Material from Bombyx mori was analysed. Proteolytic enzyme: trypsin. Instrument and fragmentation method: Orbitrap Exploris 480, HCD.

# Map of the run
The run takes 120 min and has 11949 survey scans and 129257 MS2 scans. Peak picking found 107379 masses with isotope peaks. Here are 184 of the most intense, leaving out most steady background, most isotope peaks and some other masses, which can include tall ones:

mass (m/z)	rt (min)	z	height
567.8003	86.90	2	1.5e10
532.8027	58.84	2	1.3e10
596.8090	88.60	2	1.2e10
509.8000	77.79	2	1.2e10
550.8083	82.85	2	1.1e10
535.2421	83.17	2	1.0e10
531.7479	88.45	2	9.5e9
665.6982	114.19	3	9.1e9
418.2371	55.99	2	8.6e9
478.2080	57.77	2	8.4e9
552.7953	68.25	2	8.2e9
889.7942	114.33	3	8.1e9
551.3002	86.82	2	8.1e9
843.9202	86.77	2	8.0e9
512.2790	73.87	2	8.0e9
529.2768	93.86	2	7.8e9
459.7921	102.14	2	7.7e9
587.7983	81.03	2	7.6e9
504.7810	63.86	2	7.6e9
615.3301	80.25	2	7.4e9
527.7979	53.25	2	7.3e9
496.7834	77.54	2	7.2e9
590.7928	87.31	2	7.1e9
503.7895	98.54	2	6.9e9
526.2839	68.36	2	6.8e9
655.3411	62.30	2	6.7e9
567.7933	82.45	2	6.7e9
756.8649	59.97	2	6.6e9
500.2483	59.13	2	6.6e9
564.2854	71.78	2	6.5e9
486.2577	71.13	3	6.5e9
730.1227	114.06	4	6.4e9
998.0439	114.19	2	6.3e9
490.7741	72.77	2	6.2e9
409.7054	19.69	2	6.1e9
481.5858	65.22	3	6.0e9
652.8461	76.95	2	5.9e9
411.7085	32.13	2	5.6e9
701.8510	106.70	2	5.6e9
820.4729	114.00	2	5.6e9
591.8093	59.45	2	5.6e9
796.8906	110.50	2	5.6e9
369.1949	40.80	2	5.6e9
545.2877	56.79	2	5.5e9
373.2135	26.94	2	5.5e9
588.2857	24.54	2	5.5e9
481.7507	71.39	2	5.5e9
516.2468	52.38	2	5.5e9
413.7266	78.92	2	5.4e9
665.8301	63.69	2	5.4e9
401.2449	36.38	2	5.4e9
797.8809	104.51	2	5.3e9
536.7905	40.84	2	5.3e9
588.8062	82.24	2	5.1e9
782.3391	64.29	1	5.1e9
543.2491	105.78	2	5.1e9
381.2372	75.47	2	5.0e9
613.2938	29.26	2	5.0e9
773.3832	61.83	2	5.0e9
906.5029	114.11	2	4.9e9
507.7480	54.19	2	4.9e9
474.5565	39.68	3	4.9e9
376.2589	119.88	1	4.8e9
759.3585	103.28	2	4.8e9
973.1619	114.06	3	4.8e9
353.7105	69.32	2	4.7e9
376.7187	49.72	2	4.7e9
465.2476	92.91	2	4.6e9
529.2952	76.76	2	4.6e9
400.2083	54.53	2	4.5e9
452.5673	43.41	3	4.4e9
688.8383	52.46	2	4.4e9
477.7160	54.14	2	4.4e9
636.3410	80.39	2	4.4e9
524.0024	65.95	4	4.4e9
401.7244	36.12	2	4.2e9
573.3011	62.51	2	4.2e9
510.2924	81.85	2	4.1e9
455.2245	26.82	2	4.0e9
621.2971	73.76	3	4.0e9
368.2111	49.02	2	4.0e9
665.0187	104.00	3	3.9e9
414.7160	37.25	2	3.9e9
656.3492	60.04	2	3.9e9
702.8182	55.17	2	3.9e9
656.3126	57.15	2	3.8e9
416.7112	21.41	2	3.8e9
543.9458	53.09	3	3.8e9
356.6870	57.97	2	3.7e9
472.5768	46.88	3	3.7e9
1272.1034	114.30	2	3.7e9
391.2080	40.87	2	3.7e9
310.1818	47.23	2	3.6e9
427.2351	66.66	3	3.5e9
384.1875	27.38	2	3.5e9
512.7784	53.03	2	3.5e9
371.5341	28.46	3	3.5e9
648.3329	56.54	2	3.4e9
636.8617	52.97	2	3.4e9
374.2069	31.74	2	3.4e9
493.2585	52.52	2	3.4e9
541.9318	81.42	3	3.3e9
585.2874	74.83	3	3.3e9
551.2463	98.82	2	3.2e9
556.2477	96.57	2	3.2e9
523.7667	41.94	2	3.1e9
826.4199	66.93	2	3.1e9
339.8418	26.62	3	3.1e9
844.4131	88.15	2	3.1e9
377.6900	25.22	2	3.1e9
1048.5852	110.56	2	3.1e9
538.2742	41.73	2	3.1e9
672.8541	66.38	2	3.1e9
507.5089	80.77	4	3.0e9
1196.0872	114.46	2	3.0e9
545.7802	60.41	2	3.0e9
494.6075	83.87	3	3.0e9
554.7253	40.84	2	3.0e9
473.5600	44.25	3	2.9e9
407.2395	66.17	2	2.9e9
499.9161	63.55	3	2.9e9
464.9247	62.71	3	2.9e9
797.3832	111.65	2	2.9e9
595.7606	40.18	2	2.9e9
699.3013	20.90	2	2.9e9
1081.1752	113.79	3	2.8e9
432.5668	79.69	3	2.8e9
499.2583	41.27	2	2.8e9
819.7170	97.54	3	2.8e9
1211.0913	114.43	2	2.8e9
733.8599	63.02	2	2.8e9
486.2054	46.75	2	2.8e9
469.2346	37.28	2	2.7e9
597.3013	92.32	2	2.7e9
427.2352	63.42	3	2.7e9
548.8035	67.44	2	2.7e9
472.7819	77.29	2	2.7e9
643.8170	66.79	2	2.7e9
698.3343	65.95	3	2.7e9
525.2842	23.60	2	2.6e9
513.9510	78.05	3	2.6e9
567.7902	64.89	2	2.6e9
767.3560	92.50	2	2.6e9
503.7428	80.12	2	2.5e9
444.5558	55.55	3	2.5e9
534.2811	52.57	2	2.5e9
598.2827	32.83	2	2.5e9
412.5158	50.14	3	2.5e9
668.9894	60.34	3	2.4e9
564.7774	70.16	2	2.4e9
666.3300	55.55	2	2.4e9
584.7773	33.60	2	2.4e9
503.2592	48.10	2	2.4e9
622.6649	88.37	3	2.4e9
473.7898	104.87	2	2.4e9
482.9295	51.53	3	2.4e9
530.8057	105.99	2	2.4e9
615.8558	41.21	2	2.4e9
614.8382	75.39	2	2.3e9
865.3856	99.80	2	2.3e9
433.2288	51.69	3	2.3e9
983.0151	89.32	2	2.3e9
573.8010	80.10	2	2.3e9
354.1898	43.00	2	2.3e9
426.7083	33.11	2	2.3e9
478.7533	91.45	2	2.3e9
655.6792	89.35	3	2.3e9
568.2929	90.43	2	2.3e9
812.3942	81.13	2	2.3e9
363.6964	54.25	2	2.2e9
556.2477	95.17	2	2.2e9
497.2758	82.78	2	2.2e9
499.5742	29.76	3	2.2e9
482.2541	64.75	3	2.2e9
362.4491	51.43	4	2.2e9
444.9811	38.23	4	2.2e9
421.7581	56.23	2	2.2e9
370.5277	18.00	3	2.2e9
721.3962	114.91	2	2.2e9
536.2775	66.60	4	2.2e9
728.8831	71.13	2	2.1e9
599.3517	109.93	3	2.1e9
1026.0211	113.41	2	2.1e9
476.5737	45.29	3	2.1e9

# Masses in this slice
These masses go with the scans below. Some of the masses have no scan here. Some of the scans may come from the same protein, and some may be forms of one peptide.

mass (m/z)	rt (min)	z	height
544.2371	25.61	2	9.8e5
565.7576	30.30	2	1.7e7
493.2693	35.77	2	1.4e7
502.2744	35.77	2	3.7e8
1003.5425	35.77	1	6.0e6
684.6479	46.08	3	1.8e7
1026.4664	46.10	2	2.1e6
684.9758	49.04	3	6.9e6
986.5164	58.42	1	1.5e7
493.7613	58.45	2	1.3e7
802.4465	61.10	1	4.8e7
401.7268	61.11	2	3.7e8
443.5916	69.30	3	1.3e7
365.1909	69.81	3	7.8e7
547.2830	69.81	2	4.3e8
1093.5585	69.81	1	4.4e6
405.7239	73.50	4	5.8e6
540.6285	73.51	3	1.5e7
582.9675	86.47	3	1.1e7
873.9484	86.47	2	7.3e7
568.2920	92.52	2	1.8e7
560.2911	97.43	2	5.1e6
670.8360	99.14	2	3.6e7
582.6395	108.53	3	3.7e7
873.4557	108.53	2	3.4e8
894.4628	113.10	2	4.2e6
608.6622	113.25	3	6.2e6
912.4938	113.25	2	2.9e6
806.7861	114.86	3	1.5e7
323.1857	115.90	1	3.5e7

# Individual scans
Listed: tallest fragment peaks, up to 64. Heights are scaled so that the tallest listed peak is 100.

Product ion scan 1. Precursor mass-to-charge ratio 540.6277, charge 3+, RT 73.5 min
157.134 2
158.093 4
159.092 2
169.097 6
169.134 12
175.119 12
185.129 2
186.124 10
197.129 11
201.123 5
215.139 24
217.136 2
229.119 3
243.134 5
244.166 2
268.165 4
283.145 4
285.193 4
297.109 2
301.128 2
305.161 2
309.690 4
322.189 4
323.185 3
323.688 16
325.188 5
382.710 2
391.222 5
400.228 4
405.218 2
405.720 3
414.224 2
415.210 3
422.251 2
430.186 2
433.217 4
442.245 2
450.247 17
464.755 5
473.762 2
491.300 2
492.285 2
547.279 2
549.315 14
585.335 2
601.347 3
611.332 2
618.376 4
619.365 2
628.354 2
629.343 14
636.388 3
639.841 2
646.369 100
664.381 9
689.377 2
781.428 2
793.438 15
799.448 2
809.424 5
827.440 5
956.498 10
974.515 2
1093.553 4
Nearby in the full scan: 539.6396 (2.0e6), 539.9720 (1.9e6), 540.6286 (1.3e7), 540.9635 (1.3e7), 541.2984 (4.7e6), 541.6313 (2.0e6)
Call: EIVK(cam)HYFPVQFR
P(correct): 0.70
Fragment ions:
175.12 → y1
322.19 → y2
450.25 → y3
549.32 → y4
646.37 → y5
323.69 → y5++
793.44 → y6
956.50 → y7
1093.55 → y8
547.28 → y8++
639.84 → y9++
689.38 → y10++
243.13 → b2
664.38 → b5
827.44 → b6
414.22 → b6++
974.52 → b7
158.09 → y1-NH3
305.16 → y2-NH3
433.22 → y3-NH3
629.34 → y5-NH3
809.42 → b6-H2O
405.22 → b6-H2O++
215.14 → a2
636.39 → a5
799.45 → a6
169.13 → internal PV-CO
197.13 → internal PV
285.19 → internal VK(cam)
301.13 → internal HY
323.19 → internal K(cam)H
325.19 → internal PVQ
422.25 → internal VK(cam)H

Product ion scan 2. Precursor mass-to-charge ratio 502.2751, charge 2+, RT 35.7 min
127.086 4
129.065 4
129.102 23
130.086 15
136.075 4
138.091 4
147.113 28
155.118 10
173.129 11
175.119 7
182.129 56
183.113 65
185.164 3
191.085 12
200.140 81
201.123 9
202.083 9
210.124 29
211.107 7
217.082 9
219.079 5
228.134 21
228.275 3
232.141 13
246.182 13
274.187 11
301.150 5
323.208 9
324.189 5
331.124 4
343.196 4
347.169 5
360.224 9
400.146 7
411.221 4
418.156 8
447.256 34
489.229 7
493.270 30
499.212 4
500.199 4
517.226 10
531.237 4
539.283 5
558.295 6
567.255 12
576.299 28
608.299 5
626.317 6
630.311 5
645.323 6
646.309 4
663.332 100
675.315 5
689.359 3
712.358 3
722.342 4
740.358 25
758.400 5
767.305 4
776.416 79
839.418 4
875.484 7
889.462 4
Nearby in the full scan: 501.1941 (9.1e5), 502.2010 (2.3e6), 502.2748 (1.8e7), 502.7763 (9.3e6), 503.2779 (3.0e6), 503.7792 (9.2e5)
Call: QVLSESNVK
P(correct): 0.99
Fragment ions:
147.11 → y1
246.18 → y2
360.22 → y3
447.26 → y4
576.30 → y5
663.33 → y6
776.42 → y7
875.48 → y8
228.13 → b2
129.10 → y1-H2O
130.09 → y1-NH3
343.20 → y3-NH3
558.30 → y5-H2O
645.32 → y6-H2O
646.31 → y6-NH3
758.40 → y7-H2O
210.12 → b2-H2O
211.11 → b2-NH3
323.21 → b3-H2O
324.19 → b3-NH3
411.22 → b4-NH3
539.28 → b5-H2O
626.32 → b6-H2O
740.36 → b7-H2O
200.14 → a2
493.27 → parent-H2O++
173.13 → internal LS-CO
183.11 → internal LS-H2O
201.12 → internal LS
202.08 → internal SN
217.08 → internal SE
301.15 → internal SNV
331.12 → internal ESN
418.16 → internal SESN

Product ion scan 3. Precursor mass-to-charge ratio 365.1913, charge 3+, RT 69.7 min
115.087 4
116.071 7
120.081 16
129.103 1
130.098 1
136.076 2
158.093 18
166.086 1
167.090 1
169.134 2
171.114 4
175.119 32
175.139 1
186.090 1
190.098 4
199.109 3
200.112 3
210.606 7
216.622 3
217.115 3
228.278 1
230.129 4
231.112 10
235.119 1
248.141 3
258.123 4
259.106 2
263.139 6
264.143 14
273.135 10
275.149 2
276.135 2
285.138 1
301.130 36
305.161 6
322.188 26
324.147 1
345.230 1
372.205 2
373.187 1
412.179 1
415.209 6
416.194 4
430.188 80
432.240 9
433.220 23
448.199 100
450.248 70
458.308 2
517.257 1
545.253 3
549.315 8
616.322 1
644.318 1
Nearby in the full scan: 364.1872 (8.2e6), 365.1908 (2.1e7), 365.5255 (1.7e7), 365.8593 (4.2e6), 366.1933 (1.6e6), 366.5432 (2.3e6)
Call: HYFPVQFR
P(correct): 0.99
Fragment ions:
175.12 → y1
322.19 → y2
450.25 → y3
549.32 → y4
301.13 → b2
448.20 → b3
545.25 → b4
644.32 → b5
158.09 → y1-NH3
305.16 → y2-NH3
432.24 → y3-H2O
433.22 → y3-NH3
217.12 → y3-NH3++
430.19 → b3-H2O
273.14 → a2
517.26 → a4
616.32 → a5
248.14 → internal QF-CO
276.14 → internal QF
120.08 → immonium F
136.08 → immonium Y

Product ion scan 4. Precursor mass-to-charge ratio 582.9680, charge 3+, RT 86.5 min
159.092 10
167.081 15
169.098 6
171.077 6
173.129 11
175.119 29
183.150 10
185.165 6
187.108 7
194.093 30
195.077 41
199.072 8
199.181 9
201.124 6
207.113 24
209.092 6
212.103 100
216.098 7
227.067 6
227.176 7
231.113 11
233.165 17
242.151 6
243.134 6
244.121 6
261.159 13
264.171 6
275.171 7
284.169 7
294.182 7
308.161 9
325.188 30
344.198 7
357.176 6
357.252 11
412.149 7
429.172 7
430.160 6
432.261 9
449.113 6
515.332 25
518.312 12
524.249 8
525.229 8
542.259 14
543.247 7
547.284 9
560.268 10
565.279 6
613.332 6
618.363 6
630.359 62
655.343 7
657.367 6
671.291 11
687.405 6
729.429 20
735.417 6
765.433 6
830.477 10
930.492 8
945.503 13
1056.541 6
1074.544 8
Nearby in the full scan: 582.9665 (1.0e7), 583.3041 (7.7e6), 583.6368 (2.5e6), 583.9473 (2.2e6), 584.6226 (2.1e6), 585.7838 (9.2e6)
Call: QSSGSIIEDTVN(deam)NLIR
P(correct): 0.98
Fragment ions:
175.12 → y1
515.33 → y4
630.36 → y5
729.43 → y6
830.48 → y7
945.50 → y8
1074.54 → y9
216.10 → b2
560.27 → b6
613.33 → y5-NH3
1056.54 → y9-H2O
199.07 → b2-NH3
429.17 → b5-H2O
430.16 → b5-NH3
542.26 → b6-H2O
543.25 → b6-NH3
655.34 → b7-H2O

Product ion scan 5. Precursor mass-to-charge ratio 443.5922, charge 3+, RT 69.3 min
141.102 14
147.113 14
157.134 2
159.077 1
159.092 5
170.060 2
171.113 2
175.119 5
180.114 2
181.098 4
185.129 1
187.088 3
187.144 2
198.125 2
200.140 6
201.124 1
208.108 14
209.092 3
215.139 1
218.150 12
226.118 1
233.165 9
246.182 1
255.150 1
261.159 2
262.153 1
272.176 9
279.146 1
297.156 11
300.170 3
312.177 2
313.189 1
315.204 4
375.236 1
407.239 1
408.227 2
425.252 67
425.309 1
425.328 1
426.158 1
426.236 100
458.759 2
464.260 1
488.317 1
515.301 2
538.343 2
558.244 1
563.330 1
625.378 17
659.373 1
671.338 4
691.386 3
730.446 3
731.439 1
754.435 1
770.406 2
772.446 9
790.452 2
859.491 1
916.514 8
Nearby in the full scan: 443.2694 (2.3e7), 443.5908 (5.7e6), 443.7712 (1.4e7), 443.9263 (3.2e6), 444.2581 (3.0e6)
Call: LWIGEGK(cam)EIVK
P(correct): 0.40
Fragment ions:
147.11 → y1
246.18 → y2
730.45 → y6
859.49 → y7
916.51 → y8
458.76 → y8++
515.30 → y9++
300.17 → b2
272.18 → a2
159.09 → immonium W

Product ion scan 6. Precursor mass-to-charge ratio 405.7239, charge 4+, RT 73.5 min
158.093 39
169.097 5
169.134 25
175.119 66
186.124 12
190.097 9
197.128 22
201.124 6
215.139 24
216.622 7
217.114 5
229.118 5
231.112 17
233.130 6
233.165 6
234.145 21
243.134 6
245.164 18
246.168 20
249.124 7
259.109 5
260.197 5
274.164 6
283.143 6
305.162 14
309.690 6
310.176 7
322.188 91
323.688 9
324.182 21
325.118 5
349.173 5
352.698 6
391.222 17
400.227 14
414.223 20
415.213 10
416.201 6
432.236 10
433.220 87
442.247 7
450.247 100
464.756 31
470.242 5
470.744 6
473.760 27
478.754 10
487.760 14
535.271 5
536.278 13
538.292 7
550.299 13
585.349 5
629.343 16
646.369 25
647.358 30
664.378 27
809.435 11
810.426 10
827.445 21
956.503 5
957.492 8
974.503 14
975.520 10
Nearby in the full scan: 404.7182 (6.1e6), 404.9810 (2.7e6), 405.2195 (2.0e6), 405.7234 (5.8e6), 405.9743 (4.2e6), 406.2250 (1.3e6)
Call: EIVK(cam)HYFPVQFR
P(correct): 0.35
Other contenders: EIVKH(cam)YFPVQFR (0.20); (cam)-EIVKHYFPVQFR (0.15)
These differ only in where the modification sits.
Fragment ions, taking the likeliest candidate:
175.12 → y1
322.19 → y2
450.25 → y3
646.37 → y5
323.69 → y5++
956.50 → y7
478.75 → y7++
243.13 → b2
664.38 → b5
827.45 → b6
414.22 → b6++
974.50 → b7
487.76 → b7++
158.09 → y1-NH3
305.16 → y2-NH3
432.24 → y3-H2O
433.22 → y3-NH3
217.11 → y3-NH3++
629.34 → y5-NH3
470.24 → y7-NH3++
647.36 → b5-NH3
324.18 → b5-NH3++
809.44 → b6-H2O
957.49 → b7-NH3
215.14 → a2
169.13 → internal PV-CO
197.13 → internal PV
470.74 → y7-NH3++ 13C

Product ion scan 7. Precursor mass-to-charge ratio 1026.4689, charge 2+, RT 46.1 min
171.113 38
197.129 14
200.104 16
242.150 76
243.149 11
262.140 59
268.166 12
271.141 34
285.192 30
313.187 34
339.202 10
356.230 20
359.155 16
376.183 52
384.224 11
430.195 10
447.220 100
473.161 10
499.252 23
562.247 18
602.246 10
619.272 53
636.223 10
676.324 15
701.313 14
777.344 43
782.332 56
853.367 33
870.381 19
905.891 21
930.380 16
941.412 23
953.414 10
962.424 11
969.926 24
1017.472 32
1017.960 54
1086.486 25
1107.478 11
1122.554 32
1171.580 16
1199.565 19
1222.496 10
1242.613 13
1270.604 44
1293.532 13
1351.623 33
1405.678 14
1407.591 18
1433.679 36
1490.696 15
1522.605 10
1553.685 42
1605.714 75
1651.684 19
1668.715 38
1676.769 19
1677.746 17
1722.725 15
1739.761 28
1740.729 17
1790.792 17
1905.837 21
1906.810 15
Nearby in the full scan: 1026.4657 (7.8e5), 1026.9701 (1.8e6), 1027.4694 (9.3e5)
Call: LGAAADSDNDRIAYGDANDK
P(correct): 0.99
Fragment ions:
262.14 → y2
376.18 → y3
447.22 → y4
562.25 → y5
619.27 → y6
782.33 → y7
853.37 → y8
1122.55 → y10
1351.62 → y12
676.32 → y12++
1553.69 → y14
777.34 → y14++
1668.72 → y15
1739.76 → y16
870.38 → y16++
905.89 → y17++
941.41 → y18++
969.93 → y19++
171.11 → b2
242.15 → b3
313.19 → b4
384.22 → b5
499.25 → b6
701.31 → b8
930.38 → b10
1086.49 → b11
1199.57 → b12
1270.60 → b13
1433.68 → b14
1490.70 → b15
1605.71 → b16
1676.77 → b17
1790.79 → b18
1905.84 → b19
953.41 → b19++
359.16 → y3-NH3
430.20 → y4-NH3
602.25 → y6-NH3
1651.68 → y15-NH3
1722.73 → y16-NH3
285.19 → a4
356.23 → a5
1242.61 → a13
1405.68 → a14
1017.47 → parent-H2O++
1017.96 → parent-NH3++
200.10 → internal GAA
271.14 → internal GAAA

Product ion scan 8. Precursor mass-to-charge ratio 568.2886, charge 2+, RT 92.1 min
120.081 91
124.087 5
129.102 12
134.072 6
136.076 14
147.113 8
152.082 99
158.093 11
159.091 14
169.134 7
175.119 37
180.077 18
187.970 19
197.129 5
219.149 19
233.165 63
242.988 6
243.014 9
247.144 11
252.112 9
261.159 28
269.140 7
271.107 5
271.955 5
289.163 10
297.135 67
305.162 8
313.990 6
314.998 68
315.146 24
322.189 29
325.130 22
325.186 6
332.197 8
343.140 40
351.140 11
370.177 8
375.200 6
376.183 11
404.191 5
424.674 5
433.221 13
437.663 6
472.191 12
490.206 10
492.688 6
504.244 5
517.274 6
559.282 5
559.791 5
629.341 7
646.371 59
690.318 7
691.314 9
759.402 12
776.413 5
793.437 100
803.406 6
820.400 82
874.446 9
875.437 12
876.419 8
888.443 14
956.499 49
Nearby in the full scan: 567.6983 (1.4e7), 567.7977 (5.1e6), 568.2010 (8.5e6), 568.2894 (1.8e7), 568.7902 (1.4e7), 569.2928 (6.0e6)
Compared with scan 3, the neutral mass is about 42.01 Da heavier. The peaks in common include scan 3's y1 and y2. Shifted by that mass: scan 3's b2 to 343.14, b3 to 490.21.
Call: (ac)-HYFPVQFR
P(correct): 0.85
Fragment ions:
175.12 → y1
322.19 → y2
646.37 → y5
793.44 → y6
956.50 → y7
180.08 → b1
343.14 → b2
490.21 → b3
158.09 → y1-NH3
305.16 → y2-NH3
433.22 → y3-NH3
629.34 → y5-NH3
776.41 → y6-NH3
325.13 → b2-H2O
152.08 → a1
315.15 → a2
559.28 → parent-H2O++
169.13 → internal PV-CO
197.13 → internal PV
325.19 → internal PVQ
375.20 → internal VQF
120.08 → immonium F
136.08 → immonium Y

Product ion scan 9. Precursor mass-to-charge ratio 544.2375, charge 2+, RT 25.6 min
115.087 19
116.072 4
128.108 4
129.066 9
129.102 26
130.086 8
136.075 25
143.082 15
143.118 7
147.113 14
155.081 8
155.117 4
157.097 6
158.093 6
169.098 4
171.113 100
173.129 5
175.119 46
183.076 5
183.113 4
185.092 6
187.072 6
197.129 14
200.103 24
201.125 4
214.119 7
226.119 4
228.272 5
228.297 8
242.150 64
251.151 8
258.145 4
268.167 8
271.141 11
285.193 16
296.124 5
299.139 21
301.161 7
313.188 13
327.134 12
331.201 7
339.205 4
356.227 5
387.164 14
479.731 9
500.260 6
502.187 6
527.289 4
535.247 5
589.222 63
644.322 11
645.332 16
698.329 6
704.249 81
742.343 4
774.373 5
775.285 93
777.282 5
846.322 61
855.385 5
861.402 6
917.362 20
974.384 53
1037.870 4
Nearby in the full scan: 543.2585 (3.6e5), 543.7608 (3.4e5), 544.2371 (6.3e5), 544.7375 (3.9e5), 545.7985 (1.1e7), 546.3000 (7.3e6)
Relative to scan 7, this peptide measures about 964.46 Da lighter. Shared peaks include that scan's b2, b3 and b4. Shifted by that mass: scan 7's y12 to 387.16 (y3 here), y14 to 589.22 (y5 here), y15 to 704.25 (y6 here), y16 to 775.29 (y7 here).
Call: LGAAADSDN(-nh3)DR
P(correct): 0.75
Fragment ions:
175.12 → y1
387.16 → y3
502.19 → y4
589.22 → y5
704.25 → y6
775.29 → y7
846.32 → y8
917.36 → y9
974.38 → y10
171.11 → b2
242.15 → b3
313.19 → b4
158.09 → y1-NH3
143.12 → a2
285.19 → a4
115.09 → internal AA-CO
129.07 → internal GA
143.08 → internal AA
187.07 → internal AD
200.10 → internal GAA
214.12 → internal AAA
271.14 → internal GAAA

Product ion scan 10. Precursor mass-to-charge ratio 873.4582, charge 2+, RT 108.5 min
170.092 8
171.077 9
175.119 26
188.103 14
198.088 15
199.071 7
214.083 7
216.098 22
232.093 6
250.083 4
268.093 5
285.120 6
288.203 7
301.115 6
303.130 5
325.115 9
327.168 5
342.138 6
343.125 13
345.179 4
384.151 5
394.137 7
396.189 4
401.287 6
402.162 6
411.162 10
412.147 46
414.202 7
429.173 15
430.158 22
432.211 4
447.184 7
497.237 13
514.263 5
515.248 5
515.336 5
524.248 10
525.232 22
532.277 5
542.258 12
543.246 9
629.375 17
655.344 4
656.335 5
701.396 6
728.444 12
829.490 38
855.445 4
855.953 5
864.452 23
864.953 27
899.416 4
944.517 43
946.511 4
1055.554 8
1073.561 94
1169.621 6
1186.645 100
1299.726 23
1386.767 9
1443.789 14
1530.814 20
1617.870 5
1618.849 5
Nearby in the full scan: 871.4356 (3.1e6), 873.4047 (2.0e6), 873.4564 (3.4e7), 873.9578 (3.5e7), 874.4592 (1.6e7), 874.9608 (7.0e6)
Relative to scan 4, the neutral mass is about 0.98 Da lighter. The peaks in common include scan 4's b2, y1 and y4. Moved by the same mass: that scan's y5 to 629.38, y6 to 728.44, y7 to 829.49, y8 to 944.52, y9 to 1073.56.
Call: QSSGSIIEDTVNNLIR
P(correct): 0.99
Fragment ions:
175.12 → y1
288.20 → y2
401.29 → y3
515.34 → y4
629.38 → y5
728.44 → y6
829.49 → y7
944.52 → y8
1073.56 → y9
1186.65 → y10
1299.73 → y11
1386.77 → y12
1443.79 → y13
1530.81 → y14
216.10 → b2
303.13 → b3
447.18 → b5
1055.55 → y9-H2O
1169.62 → y10-NH3
198.09 → b2-H2O
199.07 → b2-NH3
285.12 → b3-H2O
342.14 → b4-H2O
343.13 → b4-NH3
429.17 → b5-H2O
430.16 → b5-NH3
542.26 → b6-H2O
543.25 → b6-NH3
655.34 → b7-H2O
899.42 → b9-H2O
188.10 → a2
864.45 → parent-H2O++
214.08 → internal SSG-H2O
232.09 → internal SSG
345.18 → internal SGSI
864.95 → parent-H2O++ 13C

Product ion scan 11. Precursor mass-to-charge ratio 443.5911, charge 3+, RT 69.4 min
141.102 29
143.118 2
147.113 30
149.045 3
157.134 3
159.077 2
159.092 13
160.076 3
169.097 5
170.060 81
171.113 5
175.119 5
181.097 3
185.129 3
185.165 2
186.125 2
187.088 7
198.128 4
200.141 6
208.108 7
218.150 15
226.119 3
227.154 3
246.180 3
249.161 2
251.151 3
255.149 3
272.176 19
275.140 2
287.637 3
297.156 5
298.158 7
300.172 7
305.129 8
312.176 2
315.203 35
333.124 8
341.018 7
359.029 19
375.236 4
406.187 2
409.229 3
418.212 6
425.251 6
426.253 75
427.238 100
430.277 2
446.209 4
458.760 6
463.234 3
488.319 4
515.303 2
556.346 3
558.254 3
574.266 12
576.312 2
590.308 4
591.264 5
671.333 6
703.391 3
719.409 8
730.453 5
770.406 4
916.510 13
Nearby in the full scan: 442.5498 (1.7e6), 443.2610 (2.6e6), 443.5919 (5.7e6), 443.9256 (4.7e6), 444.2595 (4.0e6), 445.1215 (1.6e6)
Call: LWIGEGK(cam)EIVK
P(correct): 0.65
Fragment ions:
147.11 → y1
246.18 → y2
730.45 → y6
916.51 → y8
458.76 → y8++
515.30 → y9++
300.17 → b2
272.18 → a2
159.09 → immonium W

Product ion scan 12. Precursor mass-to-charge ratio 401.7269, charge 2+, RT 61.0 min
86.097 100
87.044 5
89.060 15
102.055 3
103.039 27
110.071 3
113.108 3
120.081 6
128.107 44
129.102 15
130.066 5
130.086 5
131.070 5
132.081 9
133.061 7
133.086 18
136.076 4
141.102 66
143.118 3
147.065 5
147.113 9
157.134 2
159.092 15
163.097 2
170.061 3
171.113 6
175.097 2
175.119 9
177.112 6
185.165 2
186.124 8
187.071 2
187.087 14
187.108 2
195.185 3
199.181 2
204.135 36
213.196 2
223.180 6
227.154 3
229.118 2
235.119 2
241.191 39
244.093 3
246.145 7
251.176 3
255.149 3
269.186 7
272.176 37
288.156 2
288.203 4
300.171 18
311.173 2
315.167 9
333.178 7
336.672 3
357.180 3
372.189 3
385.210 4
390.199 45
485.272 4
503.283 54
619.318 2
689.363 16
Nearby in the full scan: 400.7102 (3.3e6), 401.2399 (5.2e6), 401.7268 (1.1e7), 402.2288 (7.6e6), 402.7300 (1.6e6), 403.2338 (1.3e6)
Call: LWIGEGK
P(correct): 0.99
Fragment ions:
147.11 → y1
204.14 → y2
333.18 → y3
390.20 → y4
503.28 → y5
689.36 → y6
300.17 → b2
129.10 → y1-H2O
130.09 → y1-NH3
186.12 → y2-H2O
187.11 → y2-NH3
315.17 → y3-H2O
372.19 → y4-H2O
187.09 → y4-NH3++
485.27 → y5-H2O
336.67 → y6-NH3++
272.18 → a2
143.12 → internal IG-CO
171.11 → internal IG
187.07 → internal GE
244.09 → internal GEG
357.18 → internal IGEG
86.10 → immonium L/I
102.06 → immonium E
159.09 → immonium W

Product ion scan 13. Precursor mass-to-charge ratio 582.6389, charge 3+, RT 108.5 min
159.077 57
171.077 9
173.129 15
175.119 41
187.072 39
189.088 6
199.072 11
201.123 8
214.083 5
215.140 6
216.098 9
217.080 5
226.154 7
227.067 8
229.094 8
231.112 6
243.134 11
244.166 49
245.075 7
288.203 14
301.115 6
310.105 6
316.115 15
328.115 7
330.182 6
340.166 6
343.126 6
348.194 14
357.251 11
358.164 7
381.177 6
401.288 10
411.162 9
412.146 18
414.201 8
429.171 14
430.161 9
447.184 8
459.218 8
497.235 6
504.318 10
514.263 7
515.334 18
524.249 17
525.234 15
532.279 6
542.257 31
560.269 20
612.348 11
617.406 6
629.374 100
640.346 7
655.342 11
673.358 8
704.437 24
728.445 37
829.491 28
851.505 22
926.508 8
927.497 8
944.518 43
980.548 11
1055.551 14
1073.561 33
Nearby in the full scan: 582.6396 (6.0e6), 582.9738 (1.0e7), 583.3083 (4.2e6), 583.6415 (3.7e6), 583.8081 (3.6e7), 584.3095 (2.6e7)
The same neutral mass as scan 10, at another charge and at about the same time. Shared peaks include scan 10's y2, y3, y4, y5, y6, y7, y8 and y9.
Call: QSSGSIIEDTVNNLIR
P(correct): 0.99
Fragment ions:
175.12 → y1
288.20 → y2
401.29 → y3
515.33 → y4
629.37 → y5
728.45 → y6
829.49 → y7
944.52 → y8
1073.56 → y9
216.10 → b2
447.18 → b5
560.27 → b6
673.36 → b7
612.35 → y5-NH3
926.51 → y8-H2O
927.50 → y8-NH3
1055.55 → y9-H2O
199.07 → b2-NH3
343.13 → b4-NH3
429.17 → b5-H2O
430.16 → b5-NH3
542.26 → b6-H2O
655.34 → b7-H2O
173.13 → internal SI-CO
201.12 → internal SI
215.14 → internal IE-CO
227.07 → internal ED-H2O
229.09 → internal NN
243.13 → internal IE
245.08 → internal ED
358.16 → internal IED

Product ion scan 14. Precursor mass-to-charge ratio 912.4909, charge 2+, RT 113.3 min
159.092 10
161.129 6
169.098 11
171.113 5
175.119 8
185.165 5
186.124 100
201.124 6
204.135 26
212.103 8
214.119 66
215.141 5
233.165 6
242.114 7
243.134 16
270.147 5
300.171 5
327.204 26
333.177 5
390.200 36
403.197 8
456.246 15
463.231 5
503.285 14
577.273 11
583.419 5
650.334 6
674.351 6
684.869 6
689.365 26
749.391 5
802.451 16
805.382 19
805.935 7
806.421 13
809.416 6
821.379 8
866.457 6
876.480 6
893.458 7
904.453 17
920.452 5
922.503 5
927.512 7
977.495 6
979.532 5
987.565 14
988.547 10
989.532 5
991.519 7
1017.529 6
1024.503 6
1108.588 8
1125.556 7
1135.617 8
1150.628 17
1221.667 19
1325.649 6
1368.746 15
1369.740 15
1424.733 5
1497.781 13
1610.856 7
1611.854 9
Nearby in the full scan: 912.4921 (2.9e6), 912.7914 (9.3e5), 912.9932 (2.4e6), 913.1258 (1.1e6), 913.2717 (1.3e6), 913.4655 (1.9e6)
Against scan 12, the neutral mass is about 1021.53 Da heavier. Shared peaks include scan 12's y2, y3, y4, y5 and y6.
Call: NVLEFAYK(cam)LWIGEGK
P(correct): 0.90
Fragment ions:
204.14 → y2
333.18 → y3
390.20 → y4
503.29 → y5
689.37 → y6
802.45 → y7
987.57 → y8
1150.63 → y9
1221.67 → y10
1368.75 → y11
684.87 → y11++
1497.78 → y12
749.39 → y12++
1610.86 → y13
805.94 → y13++
214.12 → b2
327.20 → b3
456.25 → b4
674.35 → b6
1135.62 → b9
186.12 → a2
171.11 → internal IG
215.14 → internal LE-CO
243.13 → internal LE
300.17 → internal LW
159.09 → immonium W
1369.74 → y11 13C
1611.85 → y13 13C

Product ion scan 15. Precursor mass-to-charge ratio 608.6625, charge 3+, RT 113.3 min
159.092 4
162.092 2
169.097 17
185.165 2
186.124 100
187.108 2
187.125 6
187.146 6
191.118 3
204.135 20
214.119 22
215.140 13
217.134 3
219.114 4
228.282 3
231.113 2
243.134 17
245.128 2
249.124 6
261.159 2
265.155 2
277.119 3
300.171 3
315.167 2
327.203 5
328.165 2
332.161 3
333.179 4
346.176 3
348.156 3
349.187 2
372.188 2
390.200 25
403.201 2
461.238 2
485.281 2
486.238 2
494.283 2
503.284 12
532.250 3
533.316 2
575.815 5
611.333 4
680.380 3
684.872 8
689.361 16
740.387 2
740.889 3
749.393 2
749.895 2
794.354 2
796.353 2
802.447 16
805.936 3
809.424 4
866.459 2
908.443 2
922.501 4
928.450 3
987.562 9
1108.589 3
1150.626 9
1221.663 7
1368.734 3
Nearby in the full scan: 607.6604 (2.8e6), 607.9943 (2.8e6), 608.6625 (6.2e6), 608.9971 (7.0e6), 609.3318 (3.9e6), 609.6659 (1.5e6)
The same neutral mass as scan 14, at another charge and at about the same time. Shared peaks include scan 14's y7, y8, y9, y10, y11, y11++, y12++ and y13++.
Call: NVLEFAYK(cam)LWIGEGK
P(correct): 0.90
Fragment ions:
204.14 → y2
333.18 → y3
390.20 → y4
503.28 → y5
689.36 → y6
802.45 → y7
987.56 → y8
494.28 → y8++
1150.63 → y9
575.82 → y9++
1221.66 → y10
611.33 → y10++
1368.73 → y11
684.87 → y11++
749.39 → y12++
805.94 → y13++
214.12 → b2
327.20 → b3
187.11 → y2-NH3
315.17 → y3-H2O
372.19 → y4-H2O
740.39 → y12-H2O++
740.89 → y12-NH3++
186.12 → a2
191.12 → internal FA-CO
215.14 → internal LE-CO
219.11 → internal FA
243.13 → internal LE
249.12 → internal EF-CO
277.12 → internal EF
300.17 → internal LW
348.16 → internal EFA
349.19 → internal YK(cam)
461.24 → internal LEFA
486.24 → internal WIGE
159.09 → immonium W
749.90 → y12++ 13C

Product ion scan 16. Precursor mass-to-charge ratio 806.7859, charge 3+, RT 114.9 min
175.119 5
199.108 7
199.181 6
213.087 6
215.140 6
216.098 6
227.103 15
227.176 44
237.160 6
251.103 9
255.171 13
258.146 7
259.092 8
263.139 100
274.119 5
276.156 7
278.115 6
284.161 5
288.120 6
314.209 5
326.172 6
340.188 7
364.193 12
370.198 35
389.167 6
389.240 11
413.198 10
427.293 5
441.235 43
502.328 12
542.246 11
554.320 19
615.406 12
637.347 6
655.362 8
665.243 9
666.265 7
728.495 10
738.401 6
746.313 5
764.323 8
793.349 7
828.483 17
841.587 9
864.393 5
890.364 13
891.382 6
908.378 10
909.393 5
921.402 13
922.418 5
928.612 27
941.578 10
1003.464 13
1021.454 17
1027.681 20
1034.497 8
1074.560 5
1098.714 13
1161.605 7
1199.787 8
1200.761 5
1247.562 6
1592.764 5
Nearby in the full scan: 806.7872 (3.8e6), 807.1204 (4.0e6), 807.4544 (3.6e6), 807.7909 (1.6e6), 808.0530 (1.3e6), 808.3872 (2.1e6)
Call: (ac)-LVDAITTADYNTAVSLILLLEK
P(correct): 0.90
Fragment ions:
276.16 → y2
389.24 → y3
502.33 → y4
615.41 → y5
728.50 → y6
841.59 → y7
928.61 → y8
1027.68 → y9
1098.71 → y10
255.17 → b2
370.20 → b3
441.24 → b4
554.32 → b5
655.36 → b6
258.15 → y2-H2O
237.16 → b2-H2O
738.40 → b7-H2O
227.18 → a2
215.14 → internal IT
216.10 → internal NT
278.12 → internal YN
288.12 → internal TAD
314.21 → internal SLI
389.17 → internal TTAD
427.29 → internal SLIL

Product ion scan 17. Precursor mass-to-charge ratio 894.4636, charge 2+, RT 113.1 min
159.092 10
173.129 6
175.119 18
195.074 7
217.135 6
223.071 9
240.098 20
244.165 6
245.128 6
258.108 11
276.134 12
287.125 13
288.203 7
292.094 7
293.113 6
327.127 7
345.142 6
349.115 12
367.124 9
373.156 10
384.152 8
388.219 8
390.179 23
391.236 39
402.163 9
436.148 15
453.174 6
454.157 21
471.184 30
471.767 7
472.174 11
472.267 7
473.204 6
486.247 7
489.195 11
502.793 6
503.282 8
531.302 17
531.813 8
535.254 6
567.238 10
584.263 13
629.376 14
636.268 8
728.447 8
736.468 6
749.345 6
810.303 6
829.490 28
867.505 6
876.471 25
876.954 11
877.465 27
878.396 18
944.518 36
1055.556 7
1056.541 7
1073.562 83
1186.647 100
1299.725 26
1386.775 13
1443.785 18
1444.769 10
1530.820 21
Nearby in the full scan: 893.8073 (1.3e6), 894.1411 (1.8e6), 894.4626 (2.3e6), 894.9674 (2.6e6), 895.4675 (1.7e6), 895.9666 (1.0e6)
Against scan 10, this peptide measures about 42.01 Da heavier. The peaks in common include that scan's y7, y8, y9, y10, y11, y12, y13 and y14. Moved by the same mass: scan 10's b2 to 258.11, b3 to 345.14, b5 to 489.20.
Call: (ac)-QSSGSIIEDTVNNLIR
P(correct): 0.85
Fragment ions:
175.12 → y1
288.20 → y2
629.38 → y5
728.45 → y6
829.49 → y7
944.52 → y8
1073.56 → y9
1186.65 → y10
1299.73 → y11
1386.78 → y12
1443.79 → y13
1530.82 → y14
258.11 → b2
345.14 → b3
402.16 → b4
489.20 → b5
1055.56 → y9-H2O
1056.54 → y9-NH3
240.10 → b2-H2O
327.13 → b3-H2O
384.15 → b4-H2O
471.18 → b5-H2O
472.17 → b5-NH3
584.26 → b6-H2O

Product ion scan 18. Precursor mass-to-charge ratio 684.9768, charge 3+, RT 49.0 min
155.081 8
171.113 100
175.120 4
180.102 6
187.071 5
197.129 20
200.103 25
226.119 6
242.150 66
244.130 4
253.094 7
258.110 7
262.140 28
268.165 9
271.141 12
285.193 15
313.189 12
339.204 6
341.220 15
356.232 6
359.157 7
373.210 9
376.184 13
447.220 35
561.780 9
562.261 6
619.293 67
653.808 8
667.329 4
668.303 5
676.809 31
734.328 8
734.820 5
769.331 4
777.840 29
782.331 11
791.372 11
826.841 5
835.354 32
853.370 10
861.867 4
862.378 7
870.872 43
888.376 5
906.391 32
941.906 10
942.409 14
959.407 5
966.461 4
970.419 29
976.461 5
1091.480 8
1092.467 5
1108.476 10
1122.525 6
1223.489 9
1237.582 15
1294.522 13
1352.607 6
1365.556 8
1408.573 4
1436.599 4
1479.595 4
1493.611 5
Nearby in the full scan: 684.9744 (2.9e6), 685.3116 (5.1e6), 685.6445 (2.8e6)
Relative to scan 7, this peptide measures about 0.99 Da heavier. Recurring here: scan 7's b2, b3, b4, y2, y3, y4, y7 and y8. Moved by the same mass, divided by the ion's charge: that scan's y12 to 1352.61, y12++ to 676.81, y14++ to 777.84, y16++ to 870.87, y17++ to 906.39.
Call: LGAAADSDN(deam)DRIAYGDANDK
P(correct): 0.99
Fragment ions:
262.14 → y2
376.18 → y3
447.22 → y4
782.33 → y7
853.37 → y8
966.46 → y9
561.78 → y10++
1237.58 → y11
619.29 → y11++
1352.61 → y12
676.81 → y12++
734.33 → y13++
777.84 → y14++
835.35 → y15++
870.87 → y16++
906.39 → y17++
941.91 → y18++
970.42 → y19++
171.11 → b2
242.15 → b3
313.19 → b4
244.13 → y2-H2O
359.16 → y3-NH3
769.33 → y14-NH3++
826.84 → y15-NH3++
861.87 → y16-H2O++
285.19 → a4
187.07 → internal AD
200.10 → internal GAA
258.11 → internal AAD
271.14 → internal GAAA
942.41 → y18++ 13C

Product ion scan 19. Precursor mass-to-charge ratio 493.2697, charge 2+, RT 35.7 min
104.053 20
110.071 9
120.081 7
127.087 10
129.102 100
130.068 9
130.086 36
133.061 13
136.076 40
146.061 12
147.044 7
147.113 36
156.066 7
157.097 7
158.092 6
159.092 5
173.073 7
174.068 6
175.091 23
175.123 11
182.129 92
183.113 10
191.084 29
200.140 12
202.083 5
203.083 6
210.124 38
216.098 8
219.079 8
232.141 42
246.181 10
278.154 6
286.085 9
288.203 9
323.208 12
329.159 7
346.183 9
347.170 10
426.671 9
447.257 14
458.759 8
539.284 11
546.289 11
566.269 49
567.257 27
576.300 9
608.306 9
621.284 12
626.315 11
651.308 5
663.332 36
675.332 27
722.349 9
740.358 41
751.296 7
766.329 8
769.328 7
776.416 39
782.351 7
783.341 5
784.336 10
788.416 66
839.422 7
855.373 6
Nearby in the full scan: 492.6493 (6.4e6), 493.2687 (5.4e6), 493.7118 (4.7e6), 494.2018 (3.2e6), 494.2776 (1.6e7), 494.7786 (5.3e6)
Call: no peptide assigned

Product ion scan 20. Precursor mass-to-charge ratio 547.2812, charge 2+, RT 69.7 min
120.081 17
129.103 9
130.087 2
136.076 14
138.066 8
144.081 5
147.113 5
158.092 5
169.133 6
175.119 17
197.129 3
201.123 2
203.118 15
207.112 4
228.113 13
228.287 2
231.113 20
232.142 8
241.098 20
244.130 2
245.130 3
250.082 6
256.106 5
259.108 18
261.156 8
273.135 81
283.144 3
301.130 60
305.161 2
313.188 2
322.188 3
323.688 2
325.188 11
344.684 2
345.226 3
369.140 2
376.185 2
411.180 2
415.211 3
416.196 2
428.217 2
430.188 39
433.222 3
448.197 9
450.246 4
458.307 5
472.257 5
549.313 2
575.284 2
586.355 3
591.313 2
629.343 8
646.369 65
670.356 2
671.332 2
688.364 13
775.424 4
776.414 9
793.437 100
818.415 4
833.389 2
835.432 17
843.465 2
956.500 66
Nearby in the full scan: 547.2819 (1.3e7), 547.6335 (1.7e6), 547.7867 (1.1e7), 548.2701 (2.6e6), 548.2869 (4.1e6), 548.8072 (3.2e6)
The same neutral mass as scan 3, at another charge and at about the same time. The peaks in common include that scan's b2, b3, y1, y2, y3 and y4.
Call: HYFPVQFR
P(correct): 0.99
Fragment ions:
175.12 → y1
322.19 → y2
450.25 → y3
549.31 → y4
646.37 → y5
323.69 → y5++
793.44 → y6
956.50 → y7
301.13 → b2
448.20 → b3
158.09 → y1-NH3
305.16 → y2-NH3
433.22 → y3-NH3
629.34 → y5-NH3
776.41 → y6-NH3
430.19 → b3-H2O
273.14 → a2
169.13 → internal PV-CO
197.13 → internal PV
245.13 → internal FP
325.19 → internal PVQ
472.26 → internal FPVQ
120.08 → immonium F
136.08 → immonium Y

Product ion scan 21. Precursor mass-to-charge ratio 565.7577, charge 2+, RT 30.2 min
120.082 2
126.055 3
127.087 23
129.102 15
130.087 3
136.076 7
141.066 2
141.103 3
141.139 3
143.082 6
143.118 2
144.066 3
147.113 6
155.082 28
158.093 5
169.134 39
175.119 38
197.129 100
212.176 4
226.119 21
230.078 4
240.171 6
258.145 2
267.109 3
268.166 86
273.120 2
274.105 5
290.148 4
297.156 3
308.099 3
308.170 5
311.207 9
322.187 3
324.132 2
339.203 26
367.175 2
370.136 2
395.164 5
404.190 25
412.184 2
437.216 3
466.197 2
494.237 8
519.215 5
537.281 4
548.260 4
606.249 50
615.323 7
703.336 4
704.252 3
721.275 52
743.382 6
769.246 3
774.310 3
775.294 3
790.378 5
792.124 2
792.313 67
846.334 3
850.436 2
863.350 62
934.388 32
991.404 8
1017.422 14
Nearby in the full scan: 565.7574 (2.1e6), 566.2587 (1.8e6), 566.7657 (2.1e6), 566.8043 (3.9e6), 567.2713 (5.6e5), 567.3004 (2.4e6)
Call: (+26)-LGAAADSDNDR
P(correct): 0.85
Fragment ions:
175.12 → y1
290.15 → y2
404.19 → y3
519.22 → y4
606.25 → y5
721.28 → y6
792.31 → y7
863.35 → y8
934.39 → y9
991.40 → y10
197.13 → b2
268.17 → b3
339.20 → b4
158.09 → y1-NH3
273.12 → y2-NH3
704.25 → y6-NH3
774.31 → y7-H2O
169.13 → a2
240.17 → a3
311.21 → a4
143.08 → internal AA
230.08 → internal DN
274.11 → internal ADS

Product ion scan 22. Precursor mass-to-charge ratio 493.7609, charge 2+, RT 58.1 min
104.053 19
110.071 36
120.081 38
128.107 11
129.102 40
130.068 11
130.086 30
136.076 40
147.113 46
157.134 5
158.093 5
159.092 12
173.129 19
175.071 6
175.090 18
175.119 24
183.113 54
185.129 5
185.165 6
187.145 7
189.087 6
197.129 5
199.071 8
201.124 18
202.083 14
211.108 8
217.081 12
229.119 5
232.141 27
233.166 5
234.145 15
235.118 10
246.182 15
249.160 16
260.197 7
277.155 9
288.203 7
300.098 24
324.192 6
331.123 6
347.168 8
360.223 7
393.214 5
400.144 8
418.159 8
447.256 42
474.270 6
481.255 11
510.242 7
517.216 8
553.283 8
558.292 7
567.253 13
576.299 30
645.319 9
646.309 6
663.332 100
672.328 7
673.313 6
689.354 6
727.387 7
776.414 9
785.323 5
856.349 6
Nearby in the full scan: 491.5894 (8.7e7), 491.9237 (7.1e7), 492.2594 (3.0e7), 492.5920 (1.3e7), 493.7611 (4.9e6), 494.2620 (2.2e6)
Compared with scan 2, the neutral mass is about 17.03 Da lighter. Recurring here: that scan's y1, y2, y3, y4, y5, y6 and y7. Shifted by that mass: that scan's b2 to 211.11.
Call: (pyro)-QVLSESNVK
P(correct): 0.99
Fragment ions:
147.11 → y1
246.18 → y2
360.22 → y3
447.26 → y4
576.30 → y5
663.33 → y6
776.41 → y7
211.11 → b2
324.19 → b3
129.10 → y1-H2O
130.09 → y1-NH3
558.29 → y5-H2O
645.32 → y6-H2O
646.31 → y6-NH3
393.21 → b4-H2O
183.11 → a2
331.12 → internal ESN
418.16 → internal SESN

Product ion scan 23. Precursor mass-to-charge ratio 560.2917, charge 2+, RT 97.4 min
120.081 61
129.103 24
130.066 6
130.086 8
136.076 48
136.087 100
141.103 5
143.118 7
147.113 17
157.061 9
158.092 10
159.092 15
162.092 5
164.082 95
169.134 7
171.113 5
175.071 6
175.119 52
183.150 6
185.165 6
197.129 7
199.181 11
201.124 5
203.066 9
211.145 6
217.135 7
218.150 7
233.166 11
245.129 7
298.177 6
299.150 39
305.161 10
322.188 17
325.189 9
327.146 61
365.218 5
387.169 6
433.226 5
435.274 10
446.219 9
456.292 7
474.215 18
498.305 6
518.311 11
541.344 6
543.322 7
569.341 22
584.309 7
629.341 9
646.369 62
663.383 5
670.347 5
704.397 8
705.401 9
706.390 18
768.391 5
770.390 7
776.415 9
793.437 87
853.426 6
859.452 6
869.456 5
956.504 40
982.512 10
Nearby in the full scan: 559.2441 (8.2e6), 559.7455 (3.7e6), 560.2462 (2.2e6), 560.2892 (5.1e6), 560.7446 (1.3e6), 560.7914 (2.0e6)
Relative to scan 3, the neutral mass is about 26.02 Da heavier. Shared peaks include scan 3's y1 and y2. Shifted by that mass: that scan's b2 to 327.15, b3 to 474.22.
Call: (+26)-HYFPVQFR
P(correct): 0.90
Fragment ions:
175.12 → y1
322.19 → y2
646.37 → y5
793.44 → y6
956.50 → y7
164.08 → b1
327.15 → b2
474.22 → b3
158.09 → y1-NH3
305.16 → y2-NH3
629.34 → y5-NH3
776.42 → y6-NH3
136.09 → a1
299.15 → a2
446.22 → a3
169.13 → internal PV-CO
197.13 → internal PV
217.14 → internal FP-CO
245.13 → internal FP
325.19 → internal PVQ
120.08 → immonium F
136.08 → immonium Y

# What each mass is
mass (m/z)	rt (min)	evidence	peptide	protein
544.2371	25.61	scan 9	LGAAADSDN(-nh3)DR (uncertain)	Hemolymph protein (Q05432), if the peptide is right
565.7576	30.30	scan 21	(+26)-LGAAADSDNDR	Hemolymph protein (Q05432)
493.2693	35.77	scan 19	unknown	-
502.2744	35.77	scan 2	QVLSESNVK	Hemolymph protein (Q05432)
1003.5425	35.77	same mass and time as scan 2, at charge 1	QVLSESNVK	Hemolymph protein (Q05432)
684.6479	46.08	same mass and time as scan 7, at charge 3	LGAAADSDNDRIAYGDANDK	Hemolymph protein (Q05432)
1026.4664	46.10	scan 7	LGAAADSDNDRIAYGDANDK	Hemolymph protein (Q05432)
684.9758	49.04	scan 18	LGAAADSDN(deam)DRIAYGDANDK	Hemolymph protein (Q05432)
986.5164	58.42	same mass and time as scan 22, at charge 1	(pyro)-QVLSESNVK	Hemolymph protein (Q05432)
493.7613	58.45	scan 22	(pyro)-QVLSESNVK	Hemolymph protein (Q05432)
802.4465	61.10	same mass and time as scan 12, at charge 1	LWIGEGK	Hemolymph protein (Q05432)
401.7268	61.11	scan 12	LWIGEGK	Hemolymph protein (Q05432)
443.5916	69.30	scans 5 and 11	LWIGEGK(cam)EIVK (uncertain)	Hemolymph protein (Q05432), if the peptide is right
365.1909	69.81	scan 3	HYFPVQFR	Hemolymph protein (Q05432)
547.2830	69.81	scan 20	HYFPVQFR	Hemolymph protein (Q05432)
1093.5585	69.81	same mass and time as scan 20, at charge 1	HYFPVQFR	Hemolymph protein (Q05432)
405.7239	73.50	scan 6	EIVK(cam)HYFPVQFR (only a guess)	Hemolymph protein (Q05432), if the peptide is right
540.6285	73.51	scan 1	EIVK(cam)HYFPVQFR (uncertain)	Hemolymph protein (Q05432), if the peptide is right
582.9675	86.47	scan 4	QSSGSIIEDTVN(deam)NLIR	Hemolymph protein (Q05432)
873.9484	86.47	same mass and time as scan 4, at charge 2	QSSGSIIEDTVN(deam)NLIR	Hemolymph protein (Q05432)
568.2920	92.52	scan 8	(ac)-HYFPVQFR	Hemolymph protein (Q05432)
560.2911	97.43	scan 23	(+26)-HYFPVQFR	Hemolymph protein (Q05432)
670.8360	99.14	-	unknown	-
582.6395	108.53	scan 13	QSSGSIIEDTVNNLIR	Hemolymph protein (Q05432)
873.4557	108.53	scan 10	QSSGSIIEDTVNNLIR	Hemolymph protein (Q05432)
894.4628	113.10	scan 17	(ac)-QSSGSIIEDTVNNLIR	Hemolymph protein (Q05432)
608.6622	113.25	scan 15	NVLEFAYK(cam)LWIGEGK	Hemolymph protein (Q05432)
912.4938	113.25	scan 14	NVLEFAYK(cam)LWIGEGK	Hemolymph protein (Q05432)
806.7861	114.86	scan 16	(ac)-LVDAITTADYNTAVSLILLLEK	Hemolymph protein (Q05432)
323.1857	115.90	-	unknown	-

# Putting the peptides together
- Scans 2, 3, 4, 7, 8, 10, 12, 13, 14, 15, 16, 17, 18, 20, 21, 22 and 23: 8 peptides of Hemolymph protein (Q05432). These scans cover residues 36-73, 78-92, 97-113 and 125-144 of its 262 residues. Scans 1, 5, 6, 9 and 11 may belong here too.